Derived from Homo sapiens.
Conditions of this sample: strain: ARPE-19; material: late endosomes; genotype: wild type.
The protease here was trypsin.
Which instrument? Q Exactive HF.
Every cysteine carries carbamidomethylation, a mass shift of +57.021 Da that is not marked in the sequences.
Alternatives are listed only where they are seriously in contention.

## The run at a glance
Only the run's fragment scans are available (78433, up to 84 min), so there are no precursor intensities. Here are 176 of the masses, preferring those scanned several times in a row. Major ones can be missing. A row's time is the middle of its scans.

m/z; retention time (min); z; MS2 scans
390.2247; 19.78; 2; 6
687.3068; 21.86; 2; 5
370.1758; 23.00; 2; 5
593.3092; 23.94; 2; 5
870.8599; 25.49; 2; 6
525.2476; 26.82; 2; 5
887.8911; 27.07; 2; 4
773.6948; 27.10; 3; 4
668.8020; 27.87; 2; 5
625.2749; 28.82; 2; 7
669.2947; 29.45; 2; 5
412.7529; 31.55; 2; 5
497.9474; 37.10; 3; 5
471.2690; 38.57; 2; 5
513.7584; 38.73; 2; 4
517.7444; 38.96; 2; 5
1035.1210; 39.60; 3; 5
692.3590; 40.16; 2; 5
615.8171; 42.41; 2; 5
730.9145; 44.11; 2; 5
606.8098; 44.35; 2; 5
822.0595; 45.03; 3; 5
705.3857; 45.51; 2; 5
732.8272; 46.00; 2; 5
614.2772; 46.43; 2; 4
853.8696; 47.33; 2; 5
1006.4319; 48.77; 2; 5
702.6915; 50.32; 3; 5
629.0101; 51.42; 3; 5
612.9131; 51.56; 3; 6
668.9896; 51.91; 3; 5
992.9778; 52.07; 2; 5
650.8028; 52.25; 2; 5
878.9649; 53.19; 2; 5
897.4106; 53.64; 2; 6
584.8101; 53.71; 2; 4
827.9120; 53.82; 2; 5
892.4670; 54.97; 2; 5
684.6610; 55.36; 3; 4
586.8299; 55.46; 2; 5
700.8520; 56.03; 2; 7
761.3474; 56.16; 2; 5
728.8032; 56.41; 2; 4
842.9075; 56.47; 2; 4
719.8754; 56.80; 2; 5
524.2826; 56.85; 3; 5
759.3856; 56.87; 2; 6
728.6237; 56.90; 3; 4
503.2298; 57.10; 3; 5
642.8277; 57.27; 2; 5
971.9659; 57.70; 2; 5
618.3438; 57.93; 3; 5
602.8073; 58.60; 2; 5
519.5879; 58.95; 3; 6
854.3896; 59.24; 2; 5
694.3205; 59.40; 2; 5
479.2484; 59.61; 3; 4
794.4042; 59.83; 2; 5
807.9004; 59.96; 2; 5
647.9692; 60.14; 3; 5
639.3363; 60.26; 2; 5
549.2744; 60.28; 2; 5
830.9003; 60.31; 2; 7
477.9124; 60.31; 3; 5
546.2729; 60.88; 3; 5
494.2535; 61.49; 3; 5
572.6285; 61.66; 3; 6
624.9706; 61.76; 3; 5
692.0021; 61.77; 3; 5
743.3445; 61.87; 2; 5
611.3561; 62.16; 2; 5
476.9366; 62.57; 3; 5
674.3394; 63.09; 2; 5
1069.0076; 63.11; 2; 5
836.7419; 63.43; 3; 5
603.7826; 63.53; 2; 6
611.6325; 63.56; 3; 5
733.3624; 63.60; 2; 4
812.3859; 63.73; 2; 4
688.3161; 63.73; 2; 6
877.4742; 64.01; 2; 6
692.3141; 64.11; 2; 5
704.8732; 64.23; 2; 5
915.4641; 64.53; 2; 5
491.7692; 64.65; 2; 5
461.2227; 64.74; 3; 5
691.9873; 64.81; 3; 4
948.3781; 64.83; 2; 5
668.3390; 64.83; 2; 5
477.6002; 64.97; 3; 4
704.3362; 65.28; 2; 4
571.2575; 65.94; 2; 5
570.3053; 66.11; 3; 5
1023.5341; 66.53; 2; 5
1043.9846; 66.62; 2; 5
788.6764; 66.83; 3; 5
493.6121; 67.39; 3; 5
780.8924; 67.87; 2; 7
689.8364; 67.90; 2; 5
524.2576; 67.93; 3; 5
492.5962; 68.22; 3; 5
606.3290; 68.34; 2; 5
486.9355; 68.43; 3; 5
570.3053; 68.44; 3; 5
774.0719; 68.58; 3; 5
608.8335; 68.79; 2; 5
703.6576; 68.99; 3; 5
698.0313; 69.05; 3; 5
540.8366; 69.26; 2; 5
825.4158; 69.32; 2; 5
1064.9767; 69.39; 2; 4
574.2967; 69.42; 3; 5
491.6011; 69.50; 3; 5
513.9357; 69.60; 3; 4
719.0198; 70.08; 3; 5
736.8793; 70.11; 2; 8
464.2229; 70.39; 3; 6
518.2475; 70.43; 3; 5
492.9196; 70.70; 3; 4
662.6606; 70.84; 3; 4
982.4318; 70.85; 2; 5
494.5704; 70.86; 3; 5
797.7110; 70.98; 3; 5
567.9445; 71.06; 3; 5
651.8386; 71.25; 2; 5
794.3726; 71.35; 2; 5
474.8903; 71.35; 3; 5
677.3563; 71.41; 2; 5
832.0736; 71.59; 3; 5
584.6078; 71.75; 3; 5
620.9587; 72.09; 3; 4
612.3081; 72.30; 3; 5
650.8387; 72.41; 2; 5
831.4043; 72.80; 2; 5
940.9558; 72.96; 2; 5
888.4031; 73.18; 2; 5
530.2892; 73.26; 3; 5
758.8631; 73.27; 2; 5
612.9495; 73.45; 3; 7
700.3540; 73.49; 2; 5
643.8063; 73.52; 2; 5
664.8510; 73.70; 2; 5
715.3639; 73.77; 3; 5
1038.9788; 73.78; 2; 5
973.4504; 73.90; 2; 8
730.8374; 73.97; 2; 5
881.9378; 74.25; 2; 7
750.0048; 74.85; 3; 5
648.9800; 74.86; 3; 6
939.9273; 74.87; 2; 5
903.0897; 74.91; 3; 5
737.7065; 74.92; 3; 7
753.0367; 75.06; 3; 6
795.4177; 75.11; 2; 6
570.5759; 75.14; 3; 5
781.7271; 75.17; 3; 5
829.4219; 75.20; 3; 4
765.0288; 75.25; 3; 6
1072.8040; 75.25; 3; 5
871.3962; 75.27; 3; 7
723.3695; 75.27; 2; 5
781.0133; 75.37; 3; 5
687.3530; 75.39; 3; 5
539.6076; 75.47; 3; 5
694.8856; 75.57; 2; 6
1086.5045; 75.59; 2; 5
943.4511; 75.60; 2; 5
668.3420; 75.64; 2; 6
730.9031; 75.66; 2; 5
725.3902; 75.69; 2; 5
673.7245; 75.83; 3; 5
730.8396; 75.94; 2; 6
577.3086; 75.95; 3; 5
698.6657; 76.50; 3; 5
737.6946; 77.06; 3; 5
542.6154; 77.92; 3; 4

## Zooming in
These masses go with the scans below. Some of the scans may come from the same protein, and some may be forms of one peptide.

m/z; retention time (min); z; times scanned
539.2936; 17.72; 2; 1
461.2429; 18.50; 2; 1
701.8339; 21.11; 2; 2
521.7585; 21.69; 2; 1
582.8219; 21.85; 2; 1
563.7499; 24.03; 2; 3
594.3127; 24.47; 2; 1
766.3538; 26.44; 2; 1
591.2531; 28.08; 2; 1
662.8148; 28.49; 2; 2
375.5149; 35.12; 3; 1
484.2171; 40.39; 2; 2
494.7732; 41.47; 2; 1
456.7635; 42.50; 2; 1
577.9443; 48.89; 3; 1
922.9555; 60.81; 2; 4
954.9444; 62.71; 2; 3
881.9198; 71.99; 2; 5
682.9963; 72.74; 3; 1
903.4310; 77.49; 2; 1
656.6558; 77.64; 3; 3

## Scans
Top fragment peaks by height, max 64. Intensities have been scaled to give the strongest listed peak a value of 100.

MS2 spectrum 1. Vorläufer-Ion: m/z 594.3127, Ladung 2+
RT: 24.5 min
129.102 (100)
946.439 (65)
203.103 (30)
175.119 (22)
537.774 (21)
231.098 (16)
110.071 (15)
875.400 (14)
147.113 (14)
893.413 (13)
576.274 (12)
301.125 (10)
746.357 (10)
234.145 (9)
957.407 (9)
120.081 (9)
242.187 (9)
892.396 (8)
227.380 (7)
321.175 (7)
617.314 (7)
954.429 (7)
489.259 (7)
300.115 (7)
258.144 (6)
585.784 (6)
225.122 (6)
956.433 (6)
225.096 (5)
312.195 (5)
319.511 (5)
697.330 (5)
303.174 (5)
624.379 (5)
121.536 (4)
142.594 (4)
Peak labels: 175.119 = y_1 +R, 303.174 = y_2 +Q, 489.259 = y_3 +W, 617.314 = y_4 +Q, 746.357 = y_5 +E, 875.400 = y_6 +E, 946.439 = y_7 +A, 537.774 = y_8++ +K, 242.187 = b_2 +LK
Proposed peptide: LKAEEQWQR - 99%
From: Phospholipid-transporting ATPase IC (ATP8B1, O43520)

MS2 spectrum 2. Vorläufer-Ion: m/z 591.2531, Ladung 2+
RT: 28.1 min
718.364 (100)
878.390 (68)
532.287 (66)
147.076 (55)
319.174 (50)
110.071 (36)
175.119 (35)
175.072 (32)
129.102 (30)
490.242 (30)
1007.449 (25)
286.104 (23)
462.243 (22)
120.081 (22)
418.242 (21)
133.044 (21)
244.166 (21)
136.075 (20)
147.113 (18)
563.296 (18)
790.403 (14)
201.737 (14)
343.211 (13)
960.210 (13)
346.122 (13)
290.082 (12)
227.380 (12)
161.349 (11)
Peak labels: 175.119 = y_1 +R, 319.174 = y_3 +GS, 418.242 = y_4 +V, 532.287 = y_5 +N, 718.364 = y_6 +W, 878.390 = y_7 +C, 175.072 = b_2 +SS, 286.104 = b_3-H2O, 147.076 = a_2, 290.082 = int EC, 133.044 = imm. C(cam)
Proposed peptide: SSECWNVGSR - 99%
From: Heparan sulfate 2-O-sulfotransferase 1 (HS2ST1, Q7LGA3)

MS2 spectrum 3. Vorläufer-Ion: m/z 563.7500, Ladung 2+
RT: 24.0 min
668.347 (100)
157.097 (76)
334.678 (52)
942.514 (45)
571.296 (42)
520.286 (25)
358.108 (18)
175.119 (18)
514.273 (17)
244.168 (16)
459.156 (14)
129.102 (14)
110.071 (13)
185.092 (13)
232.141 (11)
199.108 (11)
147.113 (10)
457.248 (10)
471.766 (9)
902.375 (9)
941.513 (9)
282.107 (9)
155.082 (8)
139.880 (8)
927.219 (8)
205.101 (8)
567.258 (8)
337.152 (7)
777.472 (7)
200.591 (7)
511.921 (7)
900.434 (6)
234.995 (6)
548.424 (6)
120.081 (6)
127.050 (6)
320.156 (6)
Peak labels: 175.119 = y_1 +R, 457.248 = y_5, 514.273 = y_6 +G, 571.296 = y_7 +G, 668.347 = y_8 +P, 334.678 = y_8++, 900.434 = y_10 +MT, 358.108 = b_3 +[Gln->pyro-Glu]-QDM, 459.156 = b_4 +T, 155.082 = int PG, 199.108 = int TP
Proposed peptide: [Gln->pyro-Glu]-QDMTPGGGPGAR - 99%
From: Low-density lipoprotein receptor-related protein 10 (LRP10, Q7Z4F1)

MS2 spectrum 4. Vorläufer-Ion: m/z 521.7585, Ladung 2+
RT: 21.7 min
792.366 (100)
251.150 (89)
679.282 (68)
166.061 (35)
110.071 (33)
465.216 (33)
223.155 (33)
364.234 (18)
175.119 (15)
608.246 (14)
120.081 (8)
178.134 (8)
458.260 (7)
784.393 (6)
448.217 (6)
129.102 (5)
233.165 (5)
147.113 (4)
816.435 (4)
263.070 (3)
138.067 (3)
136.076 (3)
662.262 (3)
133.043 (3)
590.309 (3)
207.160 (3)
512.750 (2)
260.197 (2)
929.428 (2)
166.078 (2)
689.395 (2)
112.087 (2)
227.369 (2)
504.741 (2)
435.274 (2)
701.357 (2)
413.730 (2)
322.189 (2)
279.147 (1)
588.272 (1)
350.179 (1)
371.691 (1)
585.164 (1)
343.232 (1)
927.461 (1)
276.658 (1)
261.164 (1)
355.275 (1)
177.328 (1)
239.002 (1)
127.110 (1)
Peak labels: 175.119 = y_1 +R, 448.217 = y_4 +GSE, 608.246 = y_5 +C, 679.282 = y_6 +A, 792.366 = y_7 +L, 929.428 = y_8 +H, 465.216 = y_8++, 251.150 = b_2 +LH, 364.234 = b_3 +L, 435.274 = b_4 +A, 662.262 = y_6-NH3, 223.155 = a_2, 512.750 = p-H2O++, 322.189 = int HLA, 110.071 = imm. H, 112.087 = imm. R-NH3, 133.043 = imm. C(cam)
Proposed peptide: LHLACGSER - 99%
From: Low-density lipoprotein receptor-related protein 10 (LRP10, Q7Z4F1)

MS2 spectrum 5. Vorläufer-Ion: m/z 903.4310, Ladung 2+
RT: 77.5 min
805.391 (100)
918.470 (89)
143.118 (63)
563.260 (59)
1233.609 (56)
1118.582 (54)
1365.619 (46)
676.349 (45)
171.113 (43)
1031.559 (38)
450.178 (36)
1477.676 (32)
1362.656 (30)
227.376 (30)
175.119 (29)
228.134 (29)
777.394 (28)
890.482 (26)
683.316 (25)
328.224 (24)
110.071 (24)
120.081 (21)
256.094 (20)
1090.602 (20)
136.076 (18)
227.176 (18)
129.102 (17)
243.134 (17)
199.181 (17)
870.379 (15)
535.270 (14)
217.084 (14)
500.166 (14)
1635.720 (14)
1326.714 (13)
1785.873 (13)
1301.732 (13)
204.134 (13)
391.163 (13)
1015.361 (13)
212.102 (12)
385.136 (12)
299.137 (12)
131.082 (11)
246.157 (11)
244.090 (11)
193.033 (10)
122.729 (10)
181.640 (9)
Peak labels: 175.119 = y_1 +R, 450.178 = y_3 +CS[Formyl], 563.260 = y_4 +I, 676.349 = y_5 +I, 805.391 = y_6 +E, 918.470 = y_7 +I, 1031.559 = y_8 +L, 1118.582 = y_9 +S, 1233.609 = y_10 +D, 1362.656 = y_11 +E, 1477.676 = y_12 +D, 171.113 = b_2 +GL, 228.134 = b_3 +G, 870.379 = b_9-H2O, 143.118 = a_2, 199.181 = int LI-CO, 217.084 = int TD, 227.176 = int LI, 243.134 = int IE
Proposed peptide: GLGTDEDSLIEIICS[Formyl]R - 90%
From: Annexin A2 (ANXA2, P07355) (or a close relative)

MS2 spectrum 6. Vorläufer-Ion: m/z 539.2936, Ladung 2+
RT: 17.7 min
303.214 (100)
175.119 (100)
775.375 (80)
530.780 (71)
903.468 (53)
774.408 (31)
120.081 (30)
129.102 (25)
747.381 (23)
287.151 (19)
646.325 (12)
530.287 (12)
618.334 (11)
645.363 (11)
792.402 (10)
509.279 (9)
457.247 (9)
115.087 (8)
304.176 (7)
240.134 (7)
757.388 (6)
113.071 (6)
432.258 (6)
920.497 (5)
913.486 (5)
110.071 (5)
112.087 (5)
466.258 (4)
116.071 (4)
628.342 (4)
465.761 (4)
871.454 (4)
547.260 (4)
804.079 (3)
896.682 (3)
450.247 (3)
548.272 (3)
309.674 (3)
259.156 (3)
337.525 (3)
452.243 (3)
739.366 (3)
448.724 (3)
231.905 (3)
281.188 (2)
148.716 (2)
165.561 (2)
Peak labels: 175.119 = y_1 +R, 303.214 = y_2 +K, 432.258 = y_3 +E, 645.363 = y_5 +NV, 774.408 = y_6 +E, 465.761 = y_7++ +R, 304.176 = b_2 +FR, 547.260 = b_4 +EN, 646.325 = b_5 +V, 775.375 = b_6 +E, 903.468 = b_7 +K, 452.243 = b_7++, 628.342 = y_5-NH3, 757.388 = y_6-NH3, 913.486 = y_7-NH3, 457.247 = y_7-NH3++, 287.151 = b_2-NH3, 618.334 = a_5, 747.381 = a_6, 530.287 = p-H2O++, 530.780 = p-NH3++, 112.087 = imm. R-NH3, 120.081 = imm. F
Proposed peptide: FRENVEKR - 99%
From: Transmembrane 9 superfamily member 1 (TM9SF1, O15321)

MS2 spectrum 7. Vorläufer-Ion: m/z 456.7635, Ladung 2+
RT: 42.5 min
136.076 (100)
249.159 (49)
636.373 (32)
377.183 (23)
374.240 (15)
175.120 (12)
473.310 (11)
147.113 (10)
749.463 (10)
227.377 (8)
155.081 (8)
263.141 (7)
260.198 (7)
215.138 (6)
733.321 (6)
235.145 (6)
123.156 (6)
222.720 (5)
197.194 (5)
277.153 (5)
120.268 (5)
Peak labels: 147.113 = y_1 +K, 260.198 = y_2 +L, 374.240 = y_3 +N, 473.310 = y_4 +V, 636.373 = y_5 +Y, 749.463 = y_6 +I, 277.153 = b_2 +YI, 249.159 = a_2, 235.145 = int YV-CO, 263.141 = int YV, 377.183 = int YVN, 136.076 = imm. Y
Proposed peptide: YIYVNLK - 99%
From: Transmembrane 9 superfamily member 1 (TM9SF1, O15321)

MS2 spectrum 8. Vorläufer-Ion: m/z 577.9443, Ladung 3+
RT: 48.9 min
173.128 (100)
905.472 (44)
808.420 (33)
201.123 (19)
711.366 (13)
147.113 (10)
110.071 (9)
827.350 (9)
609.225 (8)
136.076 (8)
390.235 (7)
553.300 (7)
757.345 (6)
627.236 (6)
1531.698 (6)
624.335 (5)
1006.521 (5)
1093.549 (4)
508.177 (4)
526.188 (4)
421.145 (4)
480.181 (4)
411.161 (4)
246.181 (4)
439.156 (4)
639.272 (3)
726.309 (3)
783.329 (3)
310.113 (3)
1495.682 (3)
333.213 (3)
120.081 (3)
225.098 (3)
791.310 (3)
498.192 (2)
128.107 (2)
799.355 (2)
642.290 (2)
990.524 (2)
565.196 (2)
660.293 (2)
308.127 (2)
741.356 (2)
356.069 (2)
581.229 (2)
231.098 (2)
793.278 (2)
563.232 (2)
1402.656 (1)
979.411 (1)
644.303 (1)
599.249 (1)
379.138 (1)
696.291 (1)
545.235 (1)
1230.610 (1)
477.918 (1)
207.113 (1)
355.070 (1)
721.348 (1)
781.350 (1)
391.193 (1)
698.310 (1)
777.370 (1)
Peak labels: 147.113 = y_1 +K, 246.181 = y_2 +V, 333.213 = y_3 +S, 390.235 = y_4 +G, 553.300 = y_5 +Y, 624.335 = y_6 +A, 711.366 = y_7 +S, 808.420 = y_8 +P, 905.472 = y_9 +P, 1006.521 = y_10 +T, 1093.549 = y_11 +S, 1230.610 = y_12 +H, 1402.656 = y_14 +GD, 1531.698 = y_15 +E, 201.123 = b_2 +SL, 639.272 = b_6, 726.309 = b_7 +S, 827.350 = b_8 +T, 757.345 = y_15-H2O++, 173.128 = a_2, 698.310 = a_7, 799.355 = a_8, 225.098 = int HS, 310.113 = int GDH, 439.156 = int EGDH, 110.071 = imm. H, 136.076 = imm. Y
Proposed peptide: SLEGDHSTPPSAYGSVK - 99%
From: Annexin A2 (ANXA2, P07355) (or a close relative)

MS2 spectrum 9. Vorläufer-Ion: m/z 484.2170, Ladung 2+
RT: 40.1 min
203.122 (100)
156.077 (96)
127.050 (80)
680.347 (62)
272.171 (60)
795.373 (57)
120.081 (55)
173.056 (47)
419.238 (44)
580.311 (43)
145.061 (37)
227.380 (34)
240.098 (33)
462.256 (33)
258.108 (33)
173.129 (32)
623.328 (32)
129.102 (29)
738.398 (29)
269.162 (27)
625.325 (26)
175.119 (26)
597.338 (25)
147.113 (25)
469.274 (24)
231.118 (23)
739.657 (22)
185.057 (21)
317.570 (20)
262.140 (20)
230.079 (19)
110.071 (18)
Peak labels: 175.119 = y_1 +R, 272.171 = y_2 +P, 419.238 = y_3 +F, 623.328 = y_5 +GF, 680.347 = y_6 +G, 795.373 = y_7 +D, 173.056 = b_2 +GD, 145.061 = a_2, 120.081 = imm. F
Proposed peptide: GDDGGFFPR - 99%
From: Transmembrane 9 superfamily member 1 (TM9SF1, O15321)

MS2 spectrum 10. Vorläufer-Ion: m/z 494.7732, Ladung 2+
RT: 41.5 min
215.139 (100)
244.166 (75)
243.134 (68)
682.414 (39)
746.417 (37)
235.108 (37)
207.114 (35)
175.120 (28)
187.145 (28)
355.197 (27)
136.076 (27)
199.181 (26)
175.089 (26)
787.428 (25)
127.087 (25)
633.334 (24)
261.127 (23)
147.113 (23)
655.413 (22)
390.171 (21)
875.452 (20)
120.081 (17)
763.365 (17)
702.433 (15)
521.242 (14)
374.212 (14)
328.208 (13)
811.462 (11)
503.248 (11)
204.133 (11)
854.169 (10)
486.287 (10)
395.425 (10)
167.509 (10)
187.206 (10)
Peak labels: 147.113 = y_1 +K, 244.166 = y_2 +P, 486.287 = y_4 +LE, 633.334 = y_5 +M[Oxidation], 746.417 = y_6 +I, 875.452 = y_7 +E, 243.134 = b_2 +LE, 503.248 = b_4 +IM[Oxidation], 355.197 = y_3-H2O, 682.414 = y_6-CH4SO, 215.139 = a_2, 261.127 = int IM[Oxidation], 374.212 = int IM[Oxidation]L, 390.171 = int EIM[Oxidation]
Proposed peptide: LEIM[Oxidation]LEPK - 99%
From: Sodium-dependent neutral amino acid transporter B(0)AT2 (SLC6A15, Q9H2J7)

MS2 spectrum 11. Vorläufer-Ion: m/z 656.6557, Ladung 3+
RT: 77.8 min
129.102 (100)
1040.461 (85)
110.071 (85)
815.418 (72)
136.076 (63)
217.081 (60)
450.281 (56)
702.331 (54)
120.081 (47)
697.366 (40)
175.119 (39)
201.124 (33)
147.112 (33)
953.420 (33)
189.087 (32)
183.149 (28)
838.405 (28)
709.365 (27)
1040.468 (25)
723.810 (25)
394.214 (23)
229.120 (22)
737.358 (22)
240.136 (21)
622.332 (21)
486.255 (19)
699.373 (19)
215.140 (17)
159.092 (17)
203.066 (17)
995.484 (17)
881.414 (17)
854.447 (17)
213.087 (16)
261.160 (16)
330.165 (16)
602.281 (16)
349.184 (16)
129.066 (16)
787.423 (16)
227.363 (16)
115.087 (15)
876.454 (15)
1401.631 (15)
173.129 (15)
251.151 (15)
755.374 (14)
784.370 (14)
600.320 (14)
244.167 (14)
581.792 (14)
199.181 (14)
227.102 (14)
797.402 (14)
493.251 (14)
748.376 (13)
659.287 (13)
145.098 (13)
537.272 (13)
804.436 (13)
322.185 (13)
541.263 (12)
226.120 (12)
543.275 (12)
Peak labels: 147.112 = y_1 +K, 450.281 = y_3 +FR, 622.332 = y_5 +GD, 737.358 = y_6 +S[Formyl], 838.405 = y_7 +T, 953.420 = y_8 +D, 1040.468 = y_9 +S, 755.374 = y_13++, 876.454 = y_15++ +LE, 217.081 = b_2 +TD, 330.165 = b_3 +L, 702.331 = b_6 +EKD, 815.418 = b_7 +I, 129.102 = y_1-H2O, 797.402 = b_7-H2O, 189.087 = a_2, 787.423 = a_7, 486.255 = int DLEK, 120.081 = imm. F
Proposed peptide: TDLEKDIISDTS[Formyl]GDFRK - 55%; else TDLEKDIISDT[Formyl]SGDFRK - 30%
Same sequence; the site is what is uncertain.
From: Annexin A2 (ANXA2, P07355) (or a close relative)

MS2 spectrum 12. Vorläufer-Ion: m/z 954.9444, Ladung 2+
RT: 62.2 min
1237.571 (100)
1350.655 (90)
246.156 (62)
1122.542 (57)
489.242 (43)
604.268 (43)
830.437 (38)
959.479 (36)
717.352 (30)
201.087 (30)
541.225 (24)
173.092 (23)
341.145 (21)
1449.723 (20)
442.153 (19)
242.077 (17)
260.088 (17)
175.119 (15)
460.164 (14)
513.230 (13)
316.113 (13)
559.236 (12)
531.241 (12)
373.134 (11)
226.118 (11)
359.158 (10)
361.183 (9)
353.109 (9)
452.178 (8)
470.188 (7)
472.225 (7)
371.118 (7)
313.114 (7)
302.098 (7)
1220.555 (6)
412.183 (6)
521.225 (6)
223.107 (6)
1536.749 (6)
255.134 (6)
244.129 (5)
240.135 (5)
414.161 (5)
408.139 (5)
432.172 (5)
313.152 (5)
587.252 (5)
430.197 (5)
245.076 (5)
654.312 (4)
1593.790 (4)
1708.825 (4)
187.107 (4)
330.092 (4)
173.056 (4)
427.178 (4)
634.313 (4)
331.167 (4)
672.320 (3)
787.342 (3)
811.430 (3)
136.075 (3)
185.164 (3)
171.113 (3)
Peak labels: 175.119 = y_1 +R, 246.156 = y_2 +A, 361.183 = y_3 +D, 489.242 = y_4 +Q, 604.268 = y_5 +D, 717.352 = y_6 +I, 830.437 = y_7 +L, 959.479 = y_8 +E, 1122.542 = y_9 +Y, 1237.571 = y_10 +D, 1350.655 = y_11 +I, 1449.723 = y_12 +V, 1536.749 = y_13 +S, 201.087 = b_2 +AE, 316.113 = b_3 +D, 373.134 = b_4 +G, 460.164 = b_5 +S, 559.236 = b_6 +V, 672.320 = b_7 +I, 787.342 = b_8 +D, 442.153 = b_5-H2O, 541.225 = b_6-H2O, 654.312 = b_7-H2O, 173.092 = a_2, 432.172 = a_5, 531.241 = a_6, 173.056 = int DG, 187.107 = int SV, 226.118 = int GSV-H2O, 242.077 = int DGS-H2O, 244.129 = int GSV, 245.076 = int ED, 260.088 = int DGS, 302.098 = int EDG, 359.158 = int DGSV, 408.139 = int DYE, 521.225 = int IDYE, 136.075 = imm. Y
Proposed peptide: AEDGSVIDYELIDQDAR - 99%
From: Annexin A2 (ANXA2, P07355)

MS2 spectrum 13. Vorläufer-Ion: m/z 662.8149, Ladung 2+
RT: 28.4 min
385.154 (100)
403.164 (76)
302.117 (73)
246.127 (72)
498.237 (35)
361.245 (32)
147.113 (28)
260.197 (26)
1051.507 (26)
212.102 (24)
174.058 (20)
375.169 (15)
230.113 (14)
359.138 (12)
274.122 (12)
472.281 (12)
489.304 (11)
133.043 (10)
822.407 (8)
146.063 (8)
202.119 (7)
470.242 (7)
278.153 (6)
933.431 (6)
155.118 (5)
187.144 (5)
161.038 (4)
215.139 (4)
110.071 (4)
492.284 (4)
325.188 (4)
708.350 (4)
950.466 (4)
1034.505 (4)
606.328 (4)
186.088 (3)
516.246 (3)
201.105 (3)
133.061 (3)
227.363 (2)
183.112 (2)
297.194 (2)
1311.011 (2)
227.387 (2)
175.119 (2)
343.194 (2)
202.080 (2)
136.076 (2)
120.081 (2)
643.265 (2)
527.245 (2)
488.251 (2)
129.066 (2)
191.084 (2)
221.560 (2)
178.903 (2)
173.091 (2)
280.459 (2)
Peak labels: 147.113 = y_1 +K, 278.153 = y_2 +M, 492.284 = y_4 +TI, 822.407 = y_7 +NSE, 950.466 = y_8 +Q, 1051.507 = y_9 +T, 274.122 = b_2 +CI, 375.169 = b_3 +T, 933.431 = y_8-NH3, 133.043 = a_1, 246.127 = a_2
Proposed peptide: CITQNSETIMK - 99%
From: Sodium-dependent neutral amino acid transporter B(0)AT2 (SLC6A15, Q9H2J7)

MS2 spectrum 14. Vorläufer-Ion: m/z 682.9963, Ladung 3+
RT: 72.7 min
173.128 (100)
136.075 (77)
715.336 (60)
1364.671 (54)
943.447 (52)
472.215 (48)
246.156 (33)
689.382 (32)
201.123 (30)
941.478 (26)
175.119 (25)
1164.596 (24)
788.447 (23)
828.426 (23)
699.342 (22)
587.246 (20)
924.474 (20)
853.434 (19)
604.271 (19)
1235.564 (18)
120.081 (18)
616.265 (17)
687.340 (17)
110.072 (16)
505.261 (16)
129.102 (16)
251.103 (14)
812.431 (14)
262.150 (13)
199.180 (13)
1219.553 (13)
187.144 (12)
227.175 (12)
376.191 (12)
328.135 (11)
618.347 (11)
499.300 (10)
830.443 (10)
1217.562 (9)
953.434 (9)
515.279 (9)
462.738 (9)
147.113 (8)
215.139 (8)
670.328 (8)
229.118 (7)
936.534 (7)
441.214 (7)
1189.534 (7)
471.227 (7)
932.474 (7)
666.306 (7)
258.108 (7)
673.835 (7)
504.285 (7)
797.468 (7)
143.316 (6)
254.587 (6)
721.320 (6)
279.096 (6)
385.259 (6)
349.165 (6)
Peak labels: 175.119 = y_1 +R, 246.156 = y_2 +A, 471.227 = y_4 +QD[Dehydrated], 699.342 = y_6 +ID, 812.431 = y_7 +L, 941.478 = y_8 +E, 1219.553 = y_10 +DY, 472.215 = b_4, 616.265 = b_6 +GS, 715.336 = b_7 +V, 828.426 = b_8 +I, 943.447 = b_9 +D, 1235.564 = b_11 +YE, 349.165 = b_7-H2O++, 1217.562 = b_11-H2O, 666.306 = b_12-NH3++, 687.340 = a_7, 136.075 = imm. Y
Proposed peptide: RAEDGSVIDYELIDQD[Dehydrated]AR - 45%; else RAEDGSVIDYELID[Dehydrated]QDAR - 10%
Same sequence; the site is what is uncertain.
From: Annexin A2 (ANXA2, P07355), if the peptide is right

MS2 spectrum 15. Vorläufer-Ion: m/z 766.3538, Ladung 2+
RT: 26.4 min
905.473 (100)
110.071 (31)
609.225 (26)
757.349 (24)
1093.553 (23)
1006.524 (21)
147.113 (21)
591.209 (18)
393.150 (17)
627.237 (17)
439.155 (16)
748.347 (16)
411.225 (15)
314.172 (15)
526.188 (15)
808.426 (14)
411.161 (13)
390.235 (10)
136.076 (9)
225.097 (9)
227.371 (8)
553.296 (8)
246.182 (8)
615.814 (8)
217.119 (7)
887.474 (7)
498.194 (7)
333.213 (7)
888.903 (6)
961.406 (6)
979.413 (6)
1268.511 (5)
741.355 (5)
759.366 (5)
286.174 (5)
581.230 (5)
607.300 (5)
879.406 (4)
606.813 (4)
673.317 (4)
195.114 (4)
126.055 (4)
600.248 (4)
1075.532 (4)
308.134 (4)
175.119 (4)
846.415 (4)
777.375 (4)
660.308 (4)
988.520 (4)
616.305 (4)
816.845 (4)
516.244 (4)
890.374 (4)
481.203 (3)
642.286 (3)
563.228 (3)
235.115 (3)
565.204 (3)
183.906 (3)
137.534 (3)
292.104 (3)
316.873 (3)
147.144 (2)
Relative to scan 8, this peptide measures about 200.12 Da lighter. The peaks in common include scan 8's y_2, y_3, y_4, y_5, y_8, y_9, y_10 and y_11. Shifted by that mass: scan 8's b_6 to 439.155 (b_4 here), b_7 to 526.188 (b_5 here), b_8 to 627.237 (b_6 here).
Peak labels: 147.113 = y_1 +K, 246.182 = y_2 +V, 333.213 = y_3 +S, 390.235 = y_4 +G, 553.296 = y_5 +Y, 808.426 = y_8 +PSA, 905.473 = y_9 +P, 1006.524 = y_10 +T, 1093.553 = y_11 +S, 615.814 = y_12++ +H, 673.317 = y_13++ +D, 439.155 = b_4, 526.188 = b_5 +S, 627.237 = b_6 +T, 979.413 = b_10, 600.248 = b_12++ +YG, 607.300 = y_6-NH3, 887.474 = y_9-H2O, 988.520 = y_10-H2O, 1075.532 = y_11-H2O, 606.813 = y_12-H2O++, 609.225 = b_6-H2O, 890.374 = b_9-H2O, 961.406 = b_10-H2O, 481.203 = b_10-H2O++, 1268.511 = b_13-H2O, 411.161 = a_4, 498.194 = a_5, 757.349 = p-H2O++, 195.114 = int PP, 225.097 = int HS, 516.244 = int PPSAY, 110.071 = imm. H, 136.076 = imm. Y
Proposed peptide: EGDHSTPPSAYGSVK - 99%
From: Annexin A2 (ANXA2, P07355) (or a close relative)

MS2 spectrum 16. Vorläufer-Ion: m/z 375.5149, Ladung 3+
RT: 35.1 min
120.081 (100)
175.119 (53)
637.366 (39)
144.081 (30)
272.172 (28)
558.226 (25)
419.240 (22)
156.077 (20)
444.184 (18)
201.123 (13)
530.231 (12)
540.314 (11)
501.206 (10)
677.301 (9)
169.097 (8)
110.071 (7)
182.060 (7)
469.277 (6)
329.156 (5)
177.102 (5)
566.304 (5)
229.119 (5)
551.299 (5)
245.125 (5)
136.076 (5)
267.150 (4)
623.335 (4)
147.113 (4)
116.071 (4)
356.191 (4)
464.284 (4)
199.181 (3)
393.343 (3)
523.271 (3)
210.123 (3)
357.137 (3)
Peak labels: 175.119 = y_1 +R, 272.172 = y_2 +P, 419.240 = y_3 +F, 210.123 = y_3++, 566.304 = y_4 +F, 623.335 = y_5 +G, 329.156 = b_3 +RGD, 444.184 = b_4 +D, 501.206 = b_5 +G, 558.226 = b_6 +G, 156.077 = b_3-H2O++, 530.231 = a_6, 120.081 = imm. F
Proposed peptide: RGDDGGFFPR at M+1 - 99%
From: Transmembrane 9 superfamily member 1 (TM9SF1, O15321)

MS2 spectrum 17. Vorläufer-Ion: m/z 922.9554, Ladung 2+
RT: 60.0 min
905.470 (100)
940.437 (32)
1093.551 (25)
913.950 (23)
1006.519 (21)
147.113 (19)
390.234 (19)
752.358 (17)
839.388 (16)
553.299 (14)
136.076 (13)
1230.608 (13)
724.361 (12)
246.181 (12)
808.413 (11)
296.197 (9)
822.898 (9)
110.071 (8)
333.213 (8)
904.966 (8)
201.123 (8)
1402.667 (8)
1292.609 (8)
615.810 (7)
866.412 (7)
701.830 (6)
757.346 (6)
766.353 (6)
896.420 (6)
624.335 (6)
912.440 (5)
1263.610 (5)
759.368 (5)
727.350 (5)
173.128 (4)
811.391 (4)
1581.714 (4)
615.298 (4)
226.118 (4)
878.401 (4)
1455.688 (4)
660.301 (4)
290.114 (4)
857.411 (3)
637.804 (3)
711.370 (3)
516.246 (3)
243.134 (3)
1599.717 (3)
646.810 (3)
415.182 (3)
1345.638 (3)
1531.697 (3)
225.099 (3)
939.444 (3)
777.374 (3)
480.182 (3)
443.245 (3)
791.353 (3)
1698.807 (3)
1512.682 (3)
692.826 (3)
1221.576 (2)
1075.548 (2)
Relative to scan 8, the neutral mass is about 113.09 Da heavier. Shared peaks include that scan's y_7, y_8, y_9, y_10, y_11, y_12, y_14 and y_15. Shifted by that mass: that scan's b_6 to 752.358 (b_7 here), b_7 to 839.388 (b_8 here), b_8 to 940.437 (b_9 here).
Peak labels: 147.113 = y_1 +K, 246.181 = y_2 +V, 333.213 = y_3 +S, 390.234 = y_4 +G, 553.299 = y_5 +Y, 624.335 = y_6 +A, 711.370 = y_7 +S, 808.413 = y_8 +P, 905.470 = y_9 +P, 1006.519 = y_10 +T, 1093.551 = y_11 +S, 1230.608 = y_12 +H, 615.810 = y_12++, 1345.638 = y_13 +D, 1402.667 = y_14 +G, 701.830 = y_14++, 1531.697 = y_15 +E, 766.353 = y_15++, 822.898 = y_16++ +L, 866.412 = y_17++ +S, 201.123 = b_2 +LS, 443.245 = b_4 +LE, 615.298 = b_6 +GD, 752.358 = b_7 +H, 839.388 = b_8 +S, 940.437 = b_9 +T, 1221.576 = b_12 +PPS, 1292.609 = b_13 +A, 646.810 = b_13++, 1455.688 = b_14 +Y, 1512.682 = b_15 +G, 1599.717 = b_16 +S, 1698.807 = b_17 +V, 1075.548 = y_11-H2O, 692.826 = y_14-H2O++, 757.346 = y_15-H2O++, 857.411 = y_17-H2O++, 296.197 = b_3-H2O, 637.804 = b_13-H2O++, 1581.714 = b_16-H2O, 791.353 = b_16-H2O++, 173.128 = a_2, 724.361 = a_7, 811.391 = a_8, 912.440 = a_9, 913.950 = p-H2O++, 225.099 = int HS, 243.134 = int LE, 415.182 = int LEGD, 516.246 = int PPSAY, 110.071 = imm. H, 136.076 = imm. Y
Proposed peptide: LSLEGDHSTPPSAYGSVK - 99%
From: Annexin A2 (ANXA2, P07355) (or a close relative)

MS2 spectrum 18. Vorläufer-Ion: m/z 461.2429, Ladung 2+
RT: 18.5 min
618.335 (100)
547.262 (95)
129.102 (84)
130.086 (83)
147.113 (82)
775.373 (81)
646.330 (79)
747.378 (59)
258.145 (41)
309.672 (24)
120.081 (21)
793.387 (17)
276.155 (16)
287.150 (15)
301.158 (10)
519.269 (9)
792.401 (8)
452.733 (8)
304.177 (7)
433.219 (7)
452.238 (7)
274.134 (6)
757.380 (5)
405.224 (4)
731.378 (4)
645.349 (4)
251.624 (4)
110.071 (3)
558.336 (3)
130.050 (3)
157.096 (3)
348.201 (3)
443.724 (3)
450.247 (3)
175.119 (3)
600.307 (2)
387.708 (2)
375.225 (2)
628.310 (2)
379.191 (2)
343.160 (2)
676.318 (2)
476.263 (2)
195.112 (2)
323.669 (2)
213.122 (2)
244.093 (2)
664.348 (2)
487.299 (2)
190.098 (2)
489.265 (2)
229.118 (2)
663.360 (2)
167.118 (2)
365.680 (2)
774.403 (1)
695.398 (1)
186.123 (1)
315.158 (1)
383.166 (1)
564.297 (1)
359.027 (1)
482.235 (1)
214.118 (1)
Relative to scan 6, this peptide measures about 156.10 Da lighter. Recurring here: that scan's b_2, b_4, b_5 and b_6. Moved by the same mass, divided by the ion's charge: that scan's y_2 to 147.113 (y_1 here), y_3 to 276.155 (y_2 here), y_5 to 489.265 (y_4 here), y_7++ to 387.708 (y_6++ here).
Peak labels: 147.113 = y_1 +K, 276.155 = y_2 +E, 375.225 = y_3 +V, 489.265 = y_4 +N, 774.403 = y_6 +RE, 387.708 = y_6++, 304.177 = b_2 +FR, 433.219 = b_3 +E, 547.262 = b_4 +N, 274.134 = b_4++, 646.330 = b_5 +V, 323.669 = b_5++, 775.373 = b_6 +E, 129.102 = y_1-H2O, 130.086 = y_1-NH3, 258.145 = y_2-H2O, 757.380 = y_6-NH3, 287.150 = b_2-NH3, 315.158 = b_5-NH3++, 405.224 = a_3, 519.269 = a_4, 618.335 = a_5, 747.378 = a_6, 452.238 = p-H2O++, 452.733 = p-NH3++, 186.123 = int NV-CO, 214.118 = int NV, 229.118 = int VE, 244.093 = int EN, 343.160 = int ENV, 120.081 = imm. F
Proposed peptide: FRENVEK - 99%
From: Transmembrane 9 superfamily member 1 (TM9SF1, O15321)

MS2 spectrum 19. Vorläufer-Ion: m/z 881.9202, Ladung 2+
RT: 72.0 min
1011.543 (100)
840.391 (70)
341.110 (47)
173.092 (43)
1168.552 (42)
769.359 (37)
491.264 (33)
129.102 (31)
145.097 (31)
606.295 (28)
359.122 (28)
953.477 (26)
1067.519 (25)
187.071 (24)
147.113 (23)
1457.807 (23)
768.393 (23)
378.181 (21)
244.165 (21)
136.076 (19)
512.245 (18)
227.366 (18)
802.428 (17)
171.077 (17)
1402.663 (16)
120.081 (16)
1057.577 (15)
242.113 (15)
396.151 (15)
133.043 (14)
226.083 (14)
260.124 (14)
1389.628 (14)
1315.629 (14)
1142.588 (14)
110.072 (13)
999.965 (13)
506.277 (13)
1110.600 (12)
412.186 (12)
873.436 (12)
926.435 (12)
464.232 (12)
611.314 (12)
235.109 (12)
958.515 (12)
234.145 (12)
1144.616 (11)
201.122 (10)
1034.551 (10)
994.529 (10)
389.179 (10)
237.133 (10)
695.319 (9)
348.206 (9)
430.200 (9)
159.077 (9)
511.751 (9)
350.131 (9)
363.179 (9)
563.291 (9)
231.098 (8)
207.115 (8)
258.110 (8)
Peak labels: 147.113 = y_1 +K, 378.181 = y_3 +CA, 491.264 = y_4 +L, 606.295 = y_5 +D, 769.359 = y_6 +Y, 840.391 = y_7 +A, 953.477 = y_8 +I, 1067.519 = y_9 +N, 1315.629 = y_11 +FT, 1402.663 = y_12 +S, 173.092 = b_2 +TA, 260.124 = b_3 +S, 129.102 = y_1-H2O, 201.122 = y_2-NH3, 242.113 = b_3-H2O, 145.097 = a_2, 120.081 = imm. F, 133.043 = imm. C(cam), 136.076 = imm. Y
Proposed peptide: TASTSFTNIAYDLCAK - 99%
From: Heparan sulfate 2-O-sulfotransferase 1 (HS2ST1, Q7LGA3)

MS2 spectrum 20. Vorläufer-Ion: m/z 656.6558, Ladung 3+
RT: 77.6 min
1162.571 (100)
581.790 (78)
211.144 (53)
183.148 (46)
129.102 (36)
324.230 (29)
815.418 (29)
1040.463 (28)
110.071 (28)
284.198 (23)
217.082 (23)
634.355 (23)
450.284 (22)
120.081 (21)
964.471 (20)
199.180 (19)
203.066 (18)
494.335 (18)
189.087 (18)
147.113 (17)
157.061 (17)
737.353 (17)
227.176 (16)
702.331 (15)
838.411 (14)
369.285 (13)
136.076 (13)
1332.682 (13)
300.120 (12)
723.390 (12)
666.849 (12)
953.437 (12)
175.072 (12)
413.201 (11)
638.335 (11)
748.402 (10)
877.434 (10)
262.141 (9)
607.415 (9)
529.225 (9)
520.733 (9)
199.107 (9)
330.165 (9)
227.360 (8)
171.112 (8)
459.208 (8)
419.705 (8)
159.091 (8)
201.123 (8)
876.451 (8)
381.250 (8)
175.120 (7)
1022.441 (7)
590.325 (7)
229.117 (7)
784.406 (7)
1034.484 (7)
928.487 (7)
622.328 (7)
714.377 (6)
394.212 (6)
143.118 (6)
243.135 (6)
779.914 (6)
Peak labels: 147.113 = y_1 +K, 450.284 = y_3 +FR, 622.328 = y_5 +GD, 737.353 = y_6 +S[Formyl], 838.411 = y_7 +T, 419.705 = y_7++, 953.437 = y_8 +D, 1040.463 = y_9 +S, 520.733 = y_9++, 876.451 = y_15++, 217.082 = b_2 +TD, 330.165 = b_3 +L, 459.208 = b_4 +E, 702.331 = b_6 +KD, 815.418 = b_7 +I, 928.487 = b_8 +I, 129.102 = y_1-H2O, 1022.441 = y_9-H2O, 189.087 = a_2, 120.081 = imm. F
Proposed peptide: TDLEKDIISDTS[Formyl]GDFRK - 85%
From: Annexin A2 (ANXA2, P07355) (or a close relative)

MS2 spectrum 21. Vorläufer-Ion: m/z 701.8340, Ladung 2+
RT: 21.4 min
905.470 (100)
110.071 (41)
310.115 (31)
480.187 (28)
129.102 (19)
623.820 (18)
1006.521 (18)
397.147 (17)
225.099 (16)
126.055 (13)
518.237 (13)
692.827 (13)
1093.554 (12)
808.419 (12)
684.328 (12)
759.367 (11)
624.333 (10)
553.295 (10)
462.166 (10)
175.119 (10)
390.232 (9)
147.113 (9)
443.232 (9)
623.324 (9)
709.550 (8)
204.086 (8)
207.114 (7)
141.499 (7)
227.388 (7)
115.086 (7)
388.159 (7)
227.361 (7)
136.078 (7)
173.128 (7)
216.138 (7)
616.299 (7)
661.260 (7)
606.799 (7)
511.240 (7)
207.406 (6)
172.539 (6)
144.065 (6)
Against scan 15, this peptide measures about 129.04 Da lighter. The peaks in common include scan 15's y_1, y_4, y_5, y_8, y_9, y_10 and y_11. Moved by the same mass: scan 15's b_4 to 310.115 (b_3 here), b_5 to 397.147 (b_4 here).
Peak labels: 147.113 = y_1 +K, 390.232 = y_4 +GSV, 553.295 = y_5 +Y, 624.333 = y_6 +A, 808.419 = y_8 +PS, 905.470 = y_9 +P, 1006.521 = y_10 +T, 1093.554 = y_11 +S, 310.115 = b_3 +GDH, 397.147 = b_4 +S, 129.102 = y_1-H2O, 606.799 = y_12-H2O++, 480.187 = b_5-H2O, 692.827 = p-H2O++, 225.099 = int HS, 110.071 = imm. H, 136.078 = imm. Y
Proposed peptide: GDHSTPPSAYGSVK - 99%
From: Annexin A2 (ANXA2, P07355) (or a close relative)

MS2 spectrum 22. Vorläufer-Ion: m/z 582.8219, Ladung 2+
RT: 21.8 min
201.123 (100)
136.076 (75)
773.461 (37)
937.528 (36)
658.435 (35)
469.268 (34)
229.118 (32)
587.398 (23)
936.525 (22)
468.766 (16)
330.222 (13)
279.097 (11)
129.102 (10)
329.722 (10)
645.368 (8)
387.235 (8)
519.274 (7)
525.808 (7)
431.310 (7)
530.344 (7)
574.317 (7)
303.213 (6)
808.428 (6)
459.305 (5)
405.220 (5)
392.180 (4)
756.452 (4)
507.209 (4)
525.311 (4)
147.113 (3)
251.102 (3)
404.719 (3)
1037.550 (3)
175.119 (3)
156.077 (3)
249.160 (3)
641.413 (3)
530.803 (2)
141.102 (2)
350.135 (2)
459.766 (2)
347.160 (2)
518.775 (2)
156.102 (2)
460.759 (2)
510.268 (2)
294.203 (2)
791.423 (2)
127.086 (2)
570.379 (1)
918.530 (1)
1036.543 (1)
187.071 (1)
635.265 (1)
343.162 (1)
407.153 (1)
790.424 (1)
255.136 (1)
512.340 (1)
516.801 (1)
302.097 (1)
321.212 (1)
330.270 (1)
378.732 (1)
Peak labels: 147.113 = y_1 +K, 303.213 = y_2 +R, 431.310 = y_3 +K, 587.398 = y_5 +GV, 294.203 = y_5++, 658.435 = y_6 +A, 329.722 = y_6++, 773.461 = y_7 +D, 387.235 = y_7++, 936.525 = y_8 +Y, 468.766 = y_8++, 525.311 = y_9++ +L, 229.118 = b_2 +DL, 392.180 = b_3 +Y, 507.209 = b_4 +D, 635.265 = b_6 +AG, 129.102 = y_1-H2O, 641.413 = y_6-NH3, 201.123 = a_2, 187.071 = int DA, 251.102 = int YD-CO, 279.097 = int YD, 343.162 = int DAGV, 350.135 = int YDA, 407.153 = int YDAG, 136.076 = imm. Y
Proposed peptide: DLYDAGVKRK - 99%
From: Annexin A2 (ANXA2, P07355) (or a close relative)

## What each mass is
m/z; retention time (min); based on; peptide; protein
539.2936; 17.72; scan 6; FRENVEKR; TM9SF1
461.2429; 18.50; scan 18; FRENVEK; TM9SF1
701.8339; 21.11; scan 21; GDHSTPPSAYGSVK; ANXA2 (or a close relative)
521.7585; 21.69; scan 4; LHLACGSER; LRP10
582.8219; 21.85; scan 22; DLYDAGVKRK; ANXA2 (or a close relative)
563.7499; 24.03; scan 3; [Gln->pyro-Glu]-QDMTPGGGPGAR; LRP10
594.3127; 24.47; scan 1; LKAEEQWQR; ATP8B1
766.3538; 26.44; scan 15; EGDHSTPPSAYGSVK; ANXA2 (or a close relative)
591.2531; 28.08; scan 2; SSECWNVGSR; HS2ST1
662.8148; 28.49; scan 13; CITQNSETIMK; SLC6A15
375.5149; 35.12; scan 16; RGDDGGFFPR at M+1; TM9SF1
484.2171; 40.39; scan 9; GDDGGFFPR; TM9SF1
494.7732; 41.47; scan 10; LEIM[Oxidation]LEPK; SLC6A15
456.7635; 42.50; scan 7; YIYVNLK; TM9SF1
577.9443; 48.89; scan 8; SLEGDHSTPPSAYGSVK; ANXA2 (or a close relative)
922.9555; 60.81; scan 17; LSLEGDHSTPPSAYGSVK; ANXA2 (or a close relative)
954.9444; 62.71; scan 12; AEDGSVIDYELIDQDAR; ANXA2
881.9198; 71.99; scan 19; TASTSFTNIAYDLCAK; HS2ST1
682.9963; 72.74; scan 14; RAEDGSVIDYELIDQD[Dehydrated]AR (only a guess); ANXA2, if the peptide is right
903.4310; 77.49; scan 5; GLGTDEDSLIEIICS[Formyl]R; ANXA2 (or a close relative)
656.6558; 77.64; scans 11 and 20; TDLEKDIISDTS[Formyl]GDFRK; ANXA2 (or a close relative)

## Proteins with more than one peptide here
- Scans 2 and 19: 2 peptides of Heparan sulfate 2-O-sulfotransferase 1 (HS2ST1, Q7LGA3). These scans cover residues 84-99 and 225-234 of its 356 residues.
- Scans 3 and 4: 2 peptides of Low-density lipoprotein receptor-related protein 10 (LRP10, Q7Z4F1). These scans cover residues 76-84 and 534-545 of its 713 residues.
- Scans 5, 8, 11, 12, 15, 17, 20, 21 and 22: 8 peptides of Annexin A2 (ANXA2, P07355). These scans cover residues 11-28, 120-135, 153-169 and 180-206 of its 339 residues. 7 of the peptides could also come from a close relative. Scan 14 may belong here too.
- Scans 6, 7, 9, 16 and 18: 5 peptides of Transmembrane 9 superfamily member 1 (TM9SF1, O15321). These scans cover residues 97-104, 221-230 and 598-604 of its 606 residues.
- Scans 10 and 13: 2 peptides of Sodium-dependent neutral amino acid transporter B(0)AT2 (SLC6A15, Q9H2J7). These scans cover residues 290-297 and 367-377 of its 730 residues.